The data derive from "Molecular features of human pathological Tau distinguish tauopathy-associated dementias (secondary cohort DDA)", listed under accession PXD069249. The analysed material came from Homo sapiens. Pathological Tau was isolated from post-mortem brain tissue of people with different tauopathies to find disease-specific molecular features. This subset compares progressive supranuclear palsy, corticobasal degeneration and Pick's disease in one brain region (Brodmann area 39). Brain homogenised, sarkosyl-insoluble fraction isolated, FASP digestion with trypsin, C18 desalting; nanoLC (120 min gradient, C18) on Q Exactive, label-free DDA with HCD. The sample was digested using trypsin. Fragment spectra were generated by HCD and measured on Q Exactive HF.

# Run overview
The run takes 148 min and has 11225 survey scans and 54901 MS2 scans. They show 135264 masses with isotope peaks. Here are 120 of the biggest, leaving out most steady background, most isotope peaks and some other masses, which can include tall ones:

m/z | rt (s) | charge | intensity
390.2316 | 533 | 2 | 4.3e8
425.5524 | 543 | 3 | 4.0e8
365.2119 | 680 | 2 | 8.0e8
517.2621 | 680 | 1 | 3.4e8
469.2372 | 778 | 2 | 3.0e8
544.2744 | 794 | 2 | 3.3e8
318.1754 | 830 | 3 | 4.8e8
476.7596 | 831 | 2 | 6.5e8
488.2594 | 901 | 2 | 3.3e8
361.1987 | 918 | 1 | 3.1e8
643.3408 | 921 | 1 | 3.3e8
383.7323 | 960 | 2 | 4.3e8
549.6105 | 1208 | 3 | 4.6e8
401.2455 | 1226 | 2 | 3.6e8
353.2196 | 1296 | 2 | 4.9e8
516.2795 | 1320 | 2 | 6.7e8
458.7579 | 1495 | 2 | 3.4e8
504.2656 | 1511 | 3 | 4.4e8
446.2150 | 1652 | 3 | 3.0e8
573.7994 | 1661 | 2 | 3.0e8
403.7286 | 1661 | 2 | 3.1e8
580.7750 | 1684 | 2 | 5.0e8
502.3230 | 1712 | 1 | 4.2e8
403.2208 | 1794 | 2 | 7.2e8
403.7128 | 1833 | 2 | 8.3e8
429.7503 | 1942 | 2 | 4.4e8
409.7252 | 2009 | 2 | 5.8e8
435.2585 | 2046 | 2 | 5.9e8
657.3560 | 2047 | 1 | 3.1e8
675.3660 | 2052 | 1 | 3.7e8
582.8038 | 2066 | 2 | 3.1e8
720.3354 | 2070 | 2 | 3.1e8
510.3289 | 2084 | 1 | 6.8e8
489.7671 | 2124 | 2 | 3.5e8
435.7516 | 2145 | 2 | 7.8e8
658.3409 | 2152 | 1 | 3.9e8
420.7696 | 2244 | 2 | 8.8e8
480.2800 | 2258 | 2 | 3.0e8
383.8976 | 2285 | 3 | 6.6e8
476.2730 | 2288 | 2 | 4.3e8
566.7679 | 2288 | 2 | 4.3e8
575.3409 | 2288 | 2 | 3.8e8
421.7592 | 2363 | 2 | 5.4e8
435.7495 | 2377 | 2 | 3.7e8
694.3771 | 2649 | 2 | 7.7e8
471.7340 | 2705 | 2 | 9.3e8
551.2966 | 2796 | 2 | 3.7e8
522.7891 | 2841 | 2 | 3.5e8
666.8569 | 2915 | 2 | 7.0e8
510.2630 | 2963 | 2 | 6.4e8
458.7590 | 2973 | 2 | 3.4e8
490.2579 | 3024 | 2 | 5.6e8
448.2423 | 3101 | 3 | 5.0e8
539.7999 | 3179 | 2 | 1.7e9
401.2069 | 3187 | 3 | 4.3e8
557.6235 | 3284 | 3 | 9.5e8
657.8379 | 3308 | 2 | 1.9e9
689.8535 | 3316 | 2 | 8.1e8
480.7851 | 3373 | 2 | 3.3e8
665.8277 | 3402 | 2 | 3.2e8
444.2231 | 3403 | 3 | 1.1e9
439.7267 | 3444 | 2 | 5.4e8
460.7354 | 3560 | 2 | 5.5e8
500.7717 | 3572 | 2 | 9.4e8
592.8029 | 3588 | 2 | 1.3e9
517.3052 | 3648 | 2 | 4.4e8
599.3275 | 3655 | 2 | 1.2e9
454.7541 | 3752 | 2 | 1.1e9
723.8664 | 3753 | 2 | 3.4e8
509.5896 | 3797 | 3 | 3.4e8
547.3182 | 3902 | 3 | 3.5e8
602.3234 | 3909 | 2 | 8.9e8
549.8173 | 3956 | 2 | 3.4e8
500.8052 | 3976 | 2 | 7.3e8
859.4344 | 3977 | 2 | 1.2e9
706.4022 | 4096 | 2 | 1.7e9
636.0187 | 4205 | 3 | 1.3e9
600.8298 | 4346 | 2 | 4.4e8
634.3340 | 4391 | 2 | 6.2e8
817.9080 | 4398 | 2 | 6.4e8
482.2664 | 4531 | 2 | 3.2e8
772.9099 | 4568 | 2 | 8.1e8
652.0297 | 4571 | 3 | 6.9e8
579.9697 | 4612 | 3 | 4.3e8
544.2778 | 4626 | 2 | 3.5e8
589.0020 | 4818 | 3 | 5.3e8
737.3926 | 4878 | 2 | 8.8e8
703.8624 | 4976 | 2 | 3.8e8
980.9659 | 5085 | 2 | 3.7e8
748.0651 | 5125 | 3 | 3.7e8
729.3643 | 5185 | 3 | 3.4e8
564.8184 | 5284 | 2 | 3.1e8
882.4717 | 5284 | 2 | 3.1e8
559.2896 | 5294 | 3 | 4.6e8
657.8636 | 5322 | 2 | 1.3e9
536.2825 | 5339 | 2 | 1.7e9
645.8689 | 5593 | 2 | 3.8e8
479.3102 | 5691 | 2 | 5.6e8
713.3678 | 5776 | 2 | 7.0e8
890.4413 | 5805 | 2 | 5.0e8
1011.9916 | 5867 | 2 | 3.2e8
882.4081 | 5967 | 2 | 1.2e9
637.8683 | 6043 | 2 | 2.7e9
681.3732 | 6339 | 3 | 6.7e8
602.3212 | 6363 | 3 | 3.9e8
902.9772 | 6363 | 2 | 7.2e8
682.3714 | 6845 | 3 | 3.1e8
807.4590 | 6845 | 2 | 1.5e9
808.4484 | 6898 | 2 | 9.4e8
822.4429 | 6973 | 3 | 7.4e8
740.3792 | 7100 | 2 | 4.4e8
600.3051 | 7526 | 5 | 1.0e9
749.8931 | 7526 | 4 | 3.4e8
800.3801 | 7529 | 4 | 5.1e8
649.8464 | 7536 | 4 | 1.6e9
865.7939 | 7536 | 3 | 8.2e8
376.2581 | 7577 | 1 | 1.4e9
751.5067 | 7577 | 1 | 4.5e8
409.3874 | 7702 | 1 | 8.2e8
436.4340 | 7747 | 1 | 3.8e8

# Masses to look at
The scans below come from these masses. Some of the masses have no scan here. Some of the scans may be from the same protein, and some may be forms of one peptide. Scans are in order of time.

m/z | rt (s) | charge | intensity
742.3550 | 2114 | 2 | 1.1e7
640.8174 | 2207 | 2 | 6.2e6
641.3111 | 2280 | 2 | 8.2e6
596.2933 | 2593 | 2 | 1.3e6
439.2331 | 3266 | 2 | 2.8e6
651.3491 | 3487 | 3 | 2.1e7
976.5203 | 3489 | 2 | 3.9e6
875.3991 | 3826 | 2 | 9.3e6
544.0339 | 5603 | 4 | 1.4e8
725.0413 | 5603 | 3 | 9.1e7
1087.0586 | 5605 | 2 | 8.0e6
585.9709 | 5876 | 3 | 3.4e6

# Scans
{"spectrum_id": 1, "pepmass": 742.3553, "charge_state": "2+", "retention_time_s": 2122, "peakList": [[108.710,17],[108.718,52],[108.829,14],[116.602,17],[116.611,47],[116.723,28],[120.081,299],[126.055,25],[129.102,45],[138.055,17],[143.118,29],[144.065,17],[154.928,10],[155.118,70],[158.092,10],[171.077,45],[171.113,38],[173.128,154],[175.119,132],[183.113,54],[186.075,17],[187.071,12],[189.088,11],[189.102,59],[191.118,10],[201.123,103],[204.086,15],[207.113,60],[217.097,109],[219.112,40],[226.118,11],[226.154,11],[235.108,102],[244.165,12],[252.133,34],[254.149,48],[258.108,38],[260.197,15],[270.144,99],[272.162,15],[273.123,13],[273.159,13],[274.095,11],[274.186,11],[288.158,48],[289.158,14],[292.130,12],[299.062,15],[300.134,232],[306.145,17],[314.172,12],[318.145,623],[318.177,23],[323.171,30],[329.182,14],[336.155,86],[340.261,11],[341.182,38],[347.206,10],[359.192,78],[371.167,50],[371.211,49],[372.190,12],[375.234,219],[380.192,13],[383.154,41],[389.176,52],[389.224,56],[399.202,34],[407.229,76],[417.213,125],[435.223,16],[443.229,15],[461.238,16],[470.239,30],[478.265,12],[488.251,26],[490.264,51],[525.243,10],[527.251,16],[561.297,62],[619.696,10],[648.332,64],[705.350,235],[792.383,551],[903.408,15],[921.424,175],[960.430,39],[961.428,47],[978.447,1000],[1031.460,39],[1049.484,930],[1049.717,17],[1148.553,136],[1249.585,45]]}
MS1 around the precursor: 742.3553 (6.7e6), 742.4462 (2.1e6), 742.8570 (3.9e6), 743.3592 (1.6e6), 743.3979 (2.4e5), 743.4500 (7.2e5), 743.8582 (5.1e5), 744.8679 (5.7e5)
What each peak is: 175.12 -> y1, 274.19 -> y2, 375.23 -> y3, 490.26 -> y4, 561.30 -> y5, 648.33 -> y6, 705.35 -> y7, 792.38 -> y8, 921.42 -> y9, 978.45 -> y10, 1049.48 -> y11, 525.24 -> y11 2+, 1148.55 -> y12, 235.11 -> b2, 336.16 -> b3, 435.22 -> b4, 158.09 -> y1-NH3, 903.41 -> y9-H2O, 960.43 -> y10-H2O, 961.43 -> y10-NH3, 217.10 -> b2-H2O, 318.15 -> b3-H2O, 417.21 -> b4-H2O, 488.25 -> b5-H2O, 207.11 -> a2, 407.23 -> a4, 143.12 -> int VA-CO, 171.08 -> int ST-H2O, 171.11 -> int VA, 173.13 -> int TV-CO, 183.11 -> int TV-H2O, 187.07 -> int GE, 189.09 -> int ST, 201.12 -> int TV, 254.15 -> int TVA-H2O, 258.11 -> int AGE, 272.16 -> int TVA, 329.18 -> int TVAG, 359.19 -> int STVA, 120.08 -> immonium F
Peptide candidates: {"FSTVAGESGSADTVR": "99%"}
Source protein: Catalase (CAT, P04040)

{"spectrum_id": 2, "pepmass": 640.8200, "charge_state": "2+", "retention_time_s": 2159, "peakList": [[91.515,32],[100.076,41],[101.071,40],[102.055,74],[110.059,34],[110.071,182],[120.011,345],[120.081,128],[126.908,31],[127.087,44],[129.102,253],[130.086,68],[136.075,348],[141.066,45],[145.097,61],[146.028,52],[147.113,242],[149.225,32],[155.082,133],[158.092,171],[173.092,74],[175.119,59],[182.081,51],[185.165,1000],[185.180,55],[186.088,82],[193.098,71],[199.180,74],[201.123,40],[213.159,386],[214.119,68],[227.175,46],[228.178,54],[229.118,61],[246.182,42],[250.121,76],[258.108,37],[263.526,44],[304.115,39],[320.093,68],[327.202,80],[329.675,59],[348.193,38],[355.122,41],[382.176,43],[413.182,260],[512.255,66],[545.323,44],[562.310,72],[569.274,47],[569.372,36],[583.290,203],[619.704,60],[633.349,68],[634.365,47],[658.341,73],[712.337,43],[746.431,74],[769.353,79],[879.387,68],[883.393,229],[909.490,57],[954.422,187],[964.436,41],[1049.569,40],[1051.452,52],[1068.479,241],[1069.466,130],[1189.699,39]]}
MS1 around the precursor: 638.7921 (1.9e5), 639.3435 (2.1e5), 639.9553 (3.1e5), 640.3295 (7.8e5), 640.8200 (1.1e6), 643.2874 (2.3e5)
What each peak is: 147.11 -> y1, 250.12 -> y2, 413.18 -> y3, 512.26 -> y4, 583.29 -> y5, 712.34 -> y6, 769.35 -> y7, 883.39 -> y8, 954.42 -> y9, 1068.48 -> y10, 213.16 -> b2, 327.20 -> b3, 129.10 -> y1-H2O, 130.09 -> y1-NH3, 1051.45 -> y10-NH3, 185.17 -> a2, 158.09 -> int NA-CO, 186.09 -> int NA, 214.12 -> int VN, 258.11 -> int GEA, 102.06 -> immonium E, 136.08 -> immonium Y
Peptide candidates: {"LVNANGEAVYCK": "99%"}
Source protein: Catalase (CAT, P04040)

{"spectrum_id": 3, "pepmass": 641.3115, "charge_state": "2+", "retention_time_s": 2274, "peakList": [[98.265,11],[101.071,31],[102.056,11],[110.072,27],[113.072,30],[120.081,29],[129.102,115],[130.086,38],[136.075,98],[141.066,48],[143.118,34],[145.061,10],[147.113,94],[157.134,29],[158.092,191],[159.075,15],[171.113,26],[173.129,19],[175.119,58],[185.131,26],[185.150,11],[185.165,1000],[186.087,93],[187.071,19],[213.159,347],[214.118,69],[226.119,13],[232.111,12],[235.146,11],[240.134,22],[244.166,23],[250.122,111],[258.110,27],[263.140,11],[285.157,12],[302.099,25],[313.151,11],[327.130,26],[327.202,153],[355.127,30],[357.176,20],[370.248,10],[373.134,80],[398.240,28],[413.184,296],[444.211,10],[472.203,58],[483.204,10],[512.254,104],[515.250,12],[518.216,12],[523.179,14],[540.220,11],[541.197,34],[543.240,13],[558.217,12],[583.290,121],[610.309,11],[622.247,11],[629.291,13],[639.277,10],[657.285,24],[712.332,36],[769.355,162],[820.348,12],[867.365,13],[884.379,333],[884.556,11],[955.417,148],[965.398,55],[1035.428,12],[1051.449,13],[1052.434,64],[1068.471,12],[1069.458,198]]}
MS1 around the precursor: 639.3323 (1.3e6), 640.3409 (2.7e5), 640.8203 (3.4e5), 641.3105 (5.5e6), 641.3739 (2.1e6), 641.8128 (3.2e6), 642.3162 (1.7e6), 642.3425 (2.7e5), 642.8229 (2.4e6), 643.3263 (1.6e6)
Against scan 2, the neutral mass is about 0.98 Da heavier. Recurring here: that scan's b3, y1, y2, y3, y4, y5, y6 and y7. Moved by the same mass: that scan's y8 to 884.38, y9 to 955.42, y10 to 1069.46.
What each peak is: 147.11 -> y1, 250.12 -> y2, 413.18 -> y3, 512.25 -> y4, 583.29 -> y5, 712.33 -> y6, 769.36 -> y7, 884.38 -> y8, 955.42 -> y9, 1069.46 -> y10, 213.16 -> b2, 327.20 -> b3, 398.24 -> b4, 129.10 -> y1-H2O, 130.09 -> y1-NH3, 232.11 -> y2-H2O, 1051.45 -> y10-H2O, 1052.43 -> y10-NH3, 185.17 -> a2, 143.12 -> int AV-CO, 158.09 -> int NA-CO, 159.08 -> int AN(deam)-CO, 171.11 -> int AV, 186.09 -> int NA, 187.07 -> int AN(deam), 214.12 -> int VN, 235.15 -> int VY-CO, 258.11 -> int GEA, 263.14 -> int VY, 285.16 -> int VNA, 302.10 -> int N(deam)GE, 357.18 -> int GEAV, 373.13 -> int AN(deam)GE, 102.06 -> immonium E, 136.08 -> immonium Y
Peptide candidates: {"LVNAN(deam)GEAVYCK": "99%"}
Source protein: Catalase (CAT, P04040)

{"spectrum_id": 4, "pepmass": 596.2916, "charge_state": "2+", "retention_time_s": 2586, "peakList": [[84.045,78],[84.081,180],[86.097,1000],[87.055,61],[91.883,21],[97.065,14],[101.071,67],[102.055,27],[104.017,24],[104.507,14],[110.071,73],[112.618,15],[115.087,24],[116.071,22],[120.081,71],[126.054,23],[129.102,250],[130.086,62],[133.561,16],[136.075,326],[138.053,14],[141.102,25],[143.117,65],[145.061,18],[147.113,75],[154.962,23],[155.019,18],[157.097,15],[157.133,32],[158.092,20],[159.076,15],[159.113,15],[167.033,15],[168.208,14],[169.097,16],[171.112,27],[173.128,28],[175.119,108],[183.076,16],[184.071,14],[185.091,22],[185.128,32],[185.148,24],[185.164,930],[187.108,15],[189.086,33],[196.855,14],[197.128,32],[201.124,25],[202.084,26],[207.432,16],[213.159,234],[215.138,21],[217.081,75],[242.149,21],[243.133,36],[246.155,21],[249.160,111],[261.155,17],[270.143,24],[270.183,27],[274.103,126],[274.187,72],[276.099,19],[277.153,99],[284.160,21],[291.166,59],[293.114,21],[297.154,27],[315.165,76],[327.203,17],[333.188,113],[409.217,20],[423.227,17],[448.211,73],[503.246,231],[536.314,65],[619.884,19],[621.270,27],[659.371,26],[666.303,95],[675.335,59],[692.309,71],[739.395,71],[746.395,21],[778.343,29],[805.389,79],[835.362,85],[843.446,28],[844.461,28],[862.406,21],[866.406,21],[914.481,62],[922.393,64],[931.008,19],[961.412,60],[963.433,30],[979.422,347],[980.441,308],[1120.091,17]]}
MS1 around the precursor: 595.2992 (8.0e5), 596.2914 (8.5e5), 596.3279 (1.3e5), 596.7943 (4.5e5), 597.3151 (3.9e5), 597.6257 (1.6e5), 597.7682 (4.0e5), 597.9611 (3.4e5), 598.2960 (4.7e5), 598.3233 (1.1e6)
What each peak is: 175.12 -> y1, 246.16 -> y2, 333.19 -> y3, 448.21 -> y4, 675.34 -> y6, 778.34 -> y7, 835.36 -> y8, 922.39 -> y9, 979.42 -> y10, 213.16 -> b2, 270.18 -> b3, 158.09 -> y1-NH3, 961.41 -> y10-H2O, 185.16 -> a2, 143.12 -> int IG-CO, 145.06 -> int GS, 159.08 -> int SA, 171.11 -> int IG, 274.10 -> int DSA, 315.17 -> int IGSG, 86.10 -> immonium L/I, 87.06 -> immonium N
Peptide candidates: {"VIGSGCNLDSAR": "99%"}
Source protein: L-lactate dehydrogenase B chain (LDHB, P07195) (or a close relative)

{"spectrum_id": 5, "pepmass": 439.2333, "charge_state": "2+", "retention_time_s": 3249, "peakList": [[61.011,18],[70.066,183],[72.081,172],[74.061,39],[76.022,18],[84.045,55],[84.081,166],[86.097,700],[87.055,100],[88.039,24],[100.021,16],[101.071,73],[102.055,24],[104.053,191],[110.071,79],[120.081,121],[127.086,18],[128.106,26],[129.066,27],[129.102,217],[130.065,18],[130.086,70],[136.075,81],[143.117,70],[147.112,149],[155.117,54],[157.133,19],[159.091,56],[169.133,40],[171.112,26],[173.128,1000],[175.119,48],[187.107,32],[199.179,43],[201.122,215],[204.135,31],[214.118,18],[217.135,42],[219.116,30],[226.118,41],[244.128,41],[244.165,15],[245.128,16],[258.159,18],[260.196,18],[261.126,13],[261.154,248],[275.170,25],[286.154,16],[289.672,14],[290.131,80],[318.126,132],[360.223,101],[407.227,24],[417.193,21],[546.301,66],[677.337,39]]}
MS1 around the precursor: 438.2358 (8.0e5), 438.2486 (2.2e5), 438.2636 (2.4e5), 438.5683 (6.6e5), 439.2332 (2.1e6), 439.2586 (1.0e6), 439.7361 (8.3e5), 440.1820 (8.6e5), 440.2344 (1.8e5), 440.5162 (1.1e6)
What each peak is: 147.11 -> y1, 261.15 -> y2, 360.22 -> y3, 546.30 -> y4, 677.34 -> y5, 201.12 -> b2, 129.10 -> y1-H2O, 130.09 -> y1-NH3, 244.13 -> y2-NH3, 173.13 -> a2, 214.12 -> int VN, 217.14 -> int LM-CO, 245.13 -> int LM, 258.16 -> int WV-CO, 286.15 -> int WV, 290.13 -> int MW-CO, 318.13 -> int MW, 417.19 -> int MWV, 72.08 -> immonium V, 84.08 -> immonium K-NH3, 86.10 -> immonium L/I, 87.06 -> immonium N, 104.05 -> immonium M, 159.09 -> immonium W
Peptide candidates: {"SLMWVNK": "99%"}
Source protein: CB1 cannabinoid receptor-interacting protein 1 (CNRIP1, Q96F85)

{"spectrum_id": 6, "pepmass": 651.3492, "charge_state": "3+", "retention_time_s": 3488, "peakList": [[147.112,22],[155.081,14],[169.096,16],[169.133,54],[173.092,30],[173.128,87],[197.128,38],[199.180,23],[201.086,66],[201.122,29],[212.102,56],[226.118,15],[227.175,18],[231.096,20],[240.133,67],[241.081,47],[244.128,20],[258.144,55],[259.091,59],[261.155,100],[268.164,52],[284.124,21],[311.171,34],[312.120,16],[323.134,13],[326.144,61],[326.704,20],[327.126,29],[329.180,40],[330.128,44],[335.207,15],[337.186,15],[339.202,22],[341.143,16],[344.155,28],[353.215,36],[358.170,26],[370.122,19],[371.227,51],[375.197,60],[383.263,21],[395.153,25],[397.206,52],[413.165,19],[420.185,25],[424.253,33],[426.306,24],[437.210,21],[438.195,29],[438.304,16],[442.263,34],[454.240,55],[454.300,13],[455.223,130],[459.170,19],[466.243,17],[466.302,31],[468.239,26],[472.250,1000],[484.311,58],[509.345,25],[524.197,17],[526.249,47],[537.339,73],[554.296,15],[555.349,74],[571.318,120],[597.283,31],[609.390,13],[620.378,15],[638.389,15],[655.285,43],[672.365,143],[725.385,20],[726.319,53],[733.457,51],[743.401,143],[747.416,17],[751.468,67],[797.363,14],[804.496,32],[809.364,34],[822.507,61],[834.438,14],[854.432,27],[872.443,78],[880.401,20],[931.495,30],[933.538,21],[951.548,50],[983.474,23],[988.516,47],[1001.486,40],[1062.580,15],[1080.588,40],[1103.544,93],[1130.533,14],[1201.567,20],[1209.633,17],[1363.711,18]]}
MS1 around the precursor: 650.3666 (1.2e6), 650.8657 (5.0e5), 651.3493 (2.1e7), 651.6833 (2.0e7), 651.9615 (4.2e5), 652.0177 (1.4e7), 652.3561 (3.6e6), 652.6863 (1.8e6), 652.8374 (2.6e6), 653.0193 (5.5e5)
What each peak is: 147.11 -> y1, 261.16 -> y2, 375.20 -> y3, 472.25 -> y4, 571.32 -> y5, 672.37 -> y6, 743.40 -> y7, 872.44 -> y8, 1001.49 -> y9, 1130.53 -> y10, 1201.57 -> y11, 258.14 -> b2, 371.23 -> b3, 484.31 -> b4, 555.35 -> b5, 326.70 -> b6 2+, 751.47 -> b7, 822.51 -> b8, 951.55 -> b9, 1080.59 -> b10, 1209.63 -> b11, 244.13 -> y2-NH3, 358.17 -> y3-NH3, 454.24 -> y4-H2O, 455.22 -> y4-NH3, 554.30 -> y5-NH3, 725.39 -> y7-H2O, 854.43 -> y8-H2O, 983.47 -> y9-H2O, 240.13 -> b2-H2O, 353.22 -> b3-H2O, 466.30 -> b4-H2O, 537.34 -> b5-H2O, 733.46 -> b7-H2O, 804.50 -> b8-H2O, 933.54 -> b9-H2O, 1062.58 -> b10-H2O, 1363.71 -> b13-H2O, 155.08 -> int AT-H2O, 169.10 -> int AP, 169.13 -> int PV-CO, 173.09 -> int AT, 173.13 -> int TV-CO, 197.13 -> int PV, 199.18 -> int LI-CO, 201.09 -> int AE, 201.12 -> int TV, 212.10 -> int PN, 227.18 -> int LI, 231.10 -> int EE-CO, 241.08 -> int EE-H2O, 259.09 -> int EE, 268.16 -> int APV, 311.17 -> int VPN, 312.12 -> int AEE-H2O, 326.14 -> int PNN, 330.13 -> int AEE, 339.20 -> int APVA, 397.21 -> int PVAE, 426.31 -> int KLIA, 459.17 -> int AEEE, 526.25 -> int PVAEE
Peptide candidates: {"EKLIAPVAEEEATVPNNK": "99%"}
Source protein: L-lactate dehydrogenase B chain (LDHB, P07195)

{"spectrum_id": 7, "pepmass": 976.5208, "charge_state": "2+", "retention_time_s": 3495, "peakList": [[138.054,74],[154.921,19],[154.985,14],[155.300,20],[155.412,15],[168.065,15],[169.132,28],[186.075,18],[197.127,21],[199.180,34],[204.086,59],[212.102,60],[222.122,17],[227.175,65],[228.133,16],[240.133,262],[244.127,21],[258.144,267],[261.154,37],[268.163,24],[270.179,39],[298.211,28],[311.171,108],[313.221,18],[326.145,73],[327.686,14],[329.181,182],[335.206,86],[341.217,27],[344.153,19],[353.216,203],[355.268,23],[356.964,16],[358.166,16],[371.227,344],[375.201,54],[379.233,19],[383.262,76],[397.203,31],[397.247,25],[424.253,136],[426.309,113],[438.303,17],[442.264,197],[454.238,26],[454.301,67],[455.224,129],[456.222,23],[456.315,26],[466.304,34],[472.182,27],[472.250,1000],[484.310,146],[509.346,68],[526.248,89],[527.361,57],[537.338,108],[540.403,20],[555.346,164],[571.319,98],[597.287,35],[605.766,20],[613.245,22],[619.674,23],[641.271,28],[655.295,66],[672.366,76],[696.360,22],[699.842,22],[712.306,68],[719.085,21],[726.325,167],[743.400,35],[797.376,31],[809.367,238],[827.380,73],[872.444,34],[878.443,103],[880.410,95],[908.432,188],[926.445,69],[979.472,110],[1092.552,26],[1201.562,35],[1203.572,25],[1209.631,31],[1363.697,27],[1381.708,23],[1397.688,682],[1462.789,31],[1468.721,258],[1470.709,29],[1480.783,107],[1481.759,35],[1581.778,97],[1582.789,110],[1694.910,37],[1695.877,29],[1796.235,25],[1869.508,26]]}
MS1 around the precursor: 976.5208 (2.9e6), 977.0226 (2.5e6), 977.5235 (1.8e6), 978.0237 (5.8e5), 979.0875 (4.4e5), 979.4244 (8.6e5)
Same neutral mass as scan 6, at another charge and at about the same time. Recurring here: that scan's y2, y3, y4, y5, y6, y7, y8 and y11.
What each peak is: 261.15 -> y2, 375.20 -> y3, 472.25 -> y4, 571.32 -> y5, 672.37 -> y6, 743.40 -> y7, 872.44 -> y8, 1201.56 -> y11, 1397.69 -> y13, 1468.72 -> y14, 258.14 -> b2, 371.23 -> b3, 484.31 -> b4, 555.35 -> b5, 1209.63 -> b11, 1381.71 -> b13, 1480.78 -> b14, 244.13 -> y2-NH3, 358.17 -> y3-NH3, 454.24 -> y4-H2O, 455.22 -> y4-NH3, 240.13 -> b2-H2O, 353.22 -> b3-H2O, 466.30 -> b4-H2O, 537.34 -> b5-H2O, 1363.70 -> b13-H2O, 1462.79 -> b14-H2O, 456.32 -> a4, 169.13 -> int PV-CO, 197.13 -> int PV, 199.18 -> int LI-CO, 212.10 -> int PN, 227.18 -> int LI, 268.16 -> int APV, 298.21 -> int LIA, 311.17 -> int VPN, 326.15 -> int PNN, 355.27 -> int KLI, 426.31 -> int KLIA, 526.25 -> int PVAEE, 655.30 -> int PVAEEE
Peptide candidates: {"EKLIAPVAEEEATVPNNK": "99%"}
Source protein: L-lactate dehydrogenase B chain (LDHB, P07195)

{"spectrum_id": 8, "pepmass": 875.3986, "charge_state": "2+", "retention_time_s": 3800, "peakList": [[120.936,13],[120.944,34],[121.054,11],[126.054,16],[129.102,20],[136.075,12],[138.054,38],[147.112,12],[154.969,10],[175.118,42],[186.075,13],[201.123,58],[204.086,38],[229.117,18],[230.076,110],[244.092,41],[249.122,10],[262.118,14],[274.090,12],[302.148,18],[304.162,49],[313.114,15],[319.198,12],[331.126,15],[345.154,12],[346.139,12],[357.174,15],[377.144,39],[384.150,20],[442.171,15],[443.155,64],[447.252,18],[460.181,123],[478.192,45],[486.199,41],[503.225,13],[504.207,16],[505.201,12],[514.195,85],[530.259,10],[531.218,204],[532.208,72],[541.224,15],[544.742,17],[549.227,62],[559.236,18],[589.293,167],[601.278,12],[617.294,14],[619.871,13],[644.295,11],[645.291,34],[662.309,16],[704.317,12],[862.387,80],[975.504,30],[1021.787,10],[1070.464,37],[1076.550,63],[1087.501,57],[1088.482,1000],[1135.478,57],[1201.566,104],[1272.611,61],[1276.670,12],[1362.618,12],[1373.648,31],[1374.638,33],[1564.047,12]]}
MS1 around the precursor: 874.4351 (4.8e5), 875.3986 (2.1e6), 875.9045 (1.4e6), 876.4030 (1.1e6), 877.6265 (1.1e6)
What each peak is: -
Peptide candidates: unidentified

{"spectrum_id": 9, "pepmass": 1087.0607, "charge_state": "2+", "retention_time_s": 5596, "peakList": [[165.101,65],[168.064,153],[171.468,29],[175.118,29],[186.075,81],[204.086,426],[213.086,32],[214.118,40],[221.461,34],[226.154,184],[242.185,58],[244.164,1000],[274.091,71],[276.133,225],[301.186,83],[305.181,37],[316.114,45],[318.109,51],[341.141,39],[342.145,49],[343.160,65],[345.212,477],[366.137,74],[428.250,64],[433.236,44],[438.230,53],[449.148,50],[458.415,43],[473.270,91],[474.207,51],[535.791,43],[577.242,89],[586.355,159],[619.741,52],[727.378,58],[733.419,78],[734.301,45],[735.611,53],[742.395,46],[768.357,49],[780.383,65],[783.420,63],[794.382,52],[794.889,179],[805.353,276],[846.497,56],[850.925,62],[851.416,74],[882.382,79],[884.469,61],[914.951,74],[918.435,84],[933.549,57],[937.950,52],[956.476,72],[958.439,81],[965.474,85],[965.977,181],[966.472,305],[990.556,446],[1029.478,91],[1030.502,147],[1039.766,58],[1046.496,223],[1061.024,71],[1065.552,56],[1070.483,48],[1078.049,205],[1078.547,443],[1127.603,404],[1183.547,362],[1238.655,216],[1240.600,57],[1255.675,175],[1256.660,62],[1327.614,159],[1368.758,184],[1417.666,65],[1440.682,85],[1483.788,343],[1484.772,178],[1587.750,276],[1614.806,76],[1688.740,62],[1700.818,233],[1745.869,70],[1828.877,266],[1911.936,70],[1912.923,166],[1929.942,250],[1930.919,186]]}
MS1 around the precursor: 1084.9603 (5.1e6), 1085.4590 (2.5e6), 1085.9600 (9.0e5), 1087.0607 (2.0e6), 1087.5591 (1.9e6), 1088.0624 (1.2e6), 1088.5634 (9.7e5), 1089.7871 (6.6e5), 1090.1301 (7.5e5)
What each peak is: 244.16 -> y2, 345.21 -> y3, 473.27 -> y4, 586.36 -> y5, 733.42 -> y6, 846.50 -> y7, 933.55 -> y8, 990.56 -> y9, 1127.60 -> y10, 1255.68 -> y11, 1368.76 -> y12, 1483.79 -> y13, 742.40 -> y13 2+, 1614.81 -> y14, 1745.87 -> y15, 937.95 -> y16 2+, 966.47 -> y17 2+, 1030.50 -> y18 2+, 242.19 -> b2, 428.25 -> b4, 805.35 -> b7, 918.44 -> b8, 1046.50 -> b9, 1183.55 -> b10, 1240.60 -> b11, 1327.61 -> b12, 1440.68 -> b13, 1587.75 -> b14, 794.38 -> b14 2+, 1700.82 -> b15, 850.93 -> b15 2+, 1828.88 -> b16, 914.95 -> b16 2+, 1929.94 -> b17, 965.47 -> b17 2+, 226.15 -> y2-H2O, 1238.66 -> y11-NH3, 1029.48 -> b9-NH3, 1911.94 -> b17-H2O, 1912.92 -> b17-NH3, 956.48 -> b17-H2O 2+, 1078.05 -> p-H2O 2+, 1078.55 -> p-NH3 2+, 318.11 -> int GEM, 449.15 -> int GEMM, 965.98 -> b17 2+ iso1
Peptide candidates: {"LKGEMMDLQHGSLFLQTPK": "99%"}
Source protein: L-lactate dehydrogenase B chain (LDHB, P07195)

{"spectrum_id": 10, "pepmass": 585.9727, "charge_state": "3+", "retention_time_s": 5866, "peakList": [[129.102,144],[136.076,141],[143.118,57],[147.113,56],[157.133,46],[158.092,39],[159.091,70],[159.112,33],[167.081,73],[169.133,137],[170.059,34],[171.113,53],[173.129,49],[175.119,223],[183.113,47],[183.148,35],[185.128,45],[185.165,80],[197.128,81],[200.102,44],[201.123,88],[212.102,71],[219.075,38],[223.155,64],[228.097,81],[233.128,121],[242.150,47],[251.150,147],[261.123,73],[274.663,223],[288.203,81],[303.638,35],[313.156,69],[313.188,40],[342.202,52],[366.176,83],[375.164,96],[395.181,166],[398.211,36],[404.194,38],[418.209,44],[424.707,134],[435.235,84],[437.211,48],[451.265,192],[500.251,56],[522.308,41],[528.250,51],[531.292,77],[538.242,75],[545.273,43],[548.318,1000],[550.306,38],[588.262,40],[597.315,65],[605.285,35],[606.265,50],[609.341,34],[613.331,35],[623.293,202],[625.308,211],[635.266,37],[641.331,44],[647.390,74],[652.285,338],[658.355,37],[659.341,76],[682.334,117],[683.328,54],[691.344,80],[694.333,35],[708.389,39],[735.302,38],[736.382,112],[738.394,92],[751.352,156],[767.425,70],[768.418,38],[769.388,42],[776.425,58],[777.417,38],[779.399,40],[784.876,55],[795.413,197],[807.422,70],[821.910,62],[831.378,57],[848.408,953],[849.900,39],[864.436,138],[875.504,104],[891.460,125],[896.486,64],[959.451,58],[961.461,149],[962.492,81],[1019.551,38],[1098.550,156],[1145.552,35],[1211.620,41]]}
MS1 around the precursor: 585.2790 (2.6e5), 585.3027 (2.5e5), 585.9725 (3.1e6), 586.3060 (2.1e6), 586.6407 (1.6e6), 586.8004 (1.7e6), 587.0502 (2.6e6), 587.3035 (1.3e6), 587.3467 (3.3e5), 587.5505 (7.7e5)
What each peak is: 175.12 -> y1, 435.24 -> y3, 538.24 -> y4, 652.29 -> y5, 751.35 -> y6, 848.41 -> y7, 424.71 -> y7 2+, 1098.55 -> y9, 821.91 -> y14 2+, 171.11 -> b2, 545.27 -> b5, 658.36 -> b6, 795.41 -> b7, 398.21 -> b7 2+, 158.09 -> y1-NH3, 418.21 -> y3-NH3, 635.27 -> y5-NH3, 831.38 -> y7-NH3, 528.25 -> b5-NH3, 641.33 -> b6-NH3, 143.12 -> a2, 375.16 -> int PNY, 625.31 -> int PNYLH, 738.39 -> int PNYLHI, 136.08 -> immonium Y
Peptide candidates: {"LGPNYLHIPVNCPYR": "99%"}
Source protein: Catalase (CAT, P04040)
Probable co-eluting peptide: WAHLDIAGVM(ox)TNKDEVPYLR, charge 4, m/z 586.80; its peaks: 288.20 -> y2, 395.18 -> b3, 451.27 -> y3, 548.32 -> y4, 623.29 -> b5, 647.39 -> y5, 776.43 -> y6, 864.44 -> b8, 891.46 -> y7, 1019.55 -> y8

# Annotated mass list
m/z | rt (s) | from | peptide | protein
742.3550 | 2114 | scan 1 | FSTVAGESGSADTVR | CAT
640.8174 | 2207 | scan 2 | LVNANGEAVYCK | CAT
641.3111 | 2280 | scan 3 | LVNAN(deam)GEAVYCK | CAT
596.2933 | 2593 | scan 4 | VIGSGCNLDSAR | LDHB (or a close relative)
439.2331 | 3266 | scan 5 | SLMWVNK | CNRIP1
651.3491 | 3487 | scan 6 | EKLIAPVAEEEATVPNNK | LDHB
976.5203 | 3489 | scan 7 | EKLIAPVAEEEATVPNNK | LDHB
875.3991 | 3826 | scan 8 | not assigned | -
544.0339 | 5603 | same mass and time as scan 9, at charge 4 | LKGEMMDLQHGSLFLQTPK | LDHB
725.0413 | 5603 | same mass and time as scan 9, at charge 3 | LKGEMMDLQHGSLFLQTPK | LDHB
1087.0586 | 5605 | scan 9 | LKGEMMDLQHGSLFLQTPK | LDHB
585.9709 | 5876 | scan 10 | LGPNYLHIPVNCPYR | CAT

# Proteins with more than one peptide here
- Scans 1, 2, 3 and 10: 3 peptides of Catalase (CAT, P04040). These scans cover residues 113-127, 222-233 and 366-380 of its 527 residues.
- Scans 4, 6, 7 and 9: 3 peptides of L-lactate dehydrogenase B chain (LDHB, P07195). These scans cover residues 6-23, 59-77 and 159-170 of its 334 residues. 1 of the peptides could also come from a close relative.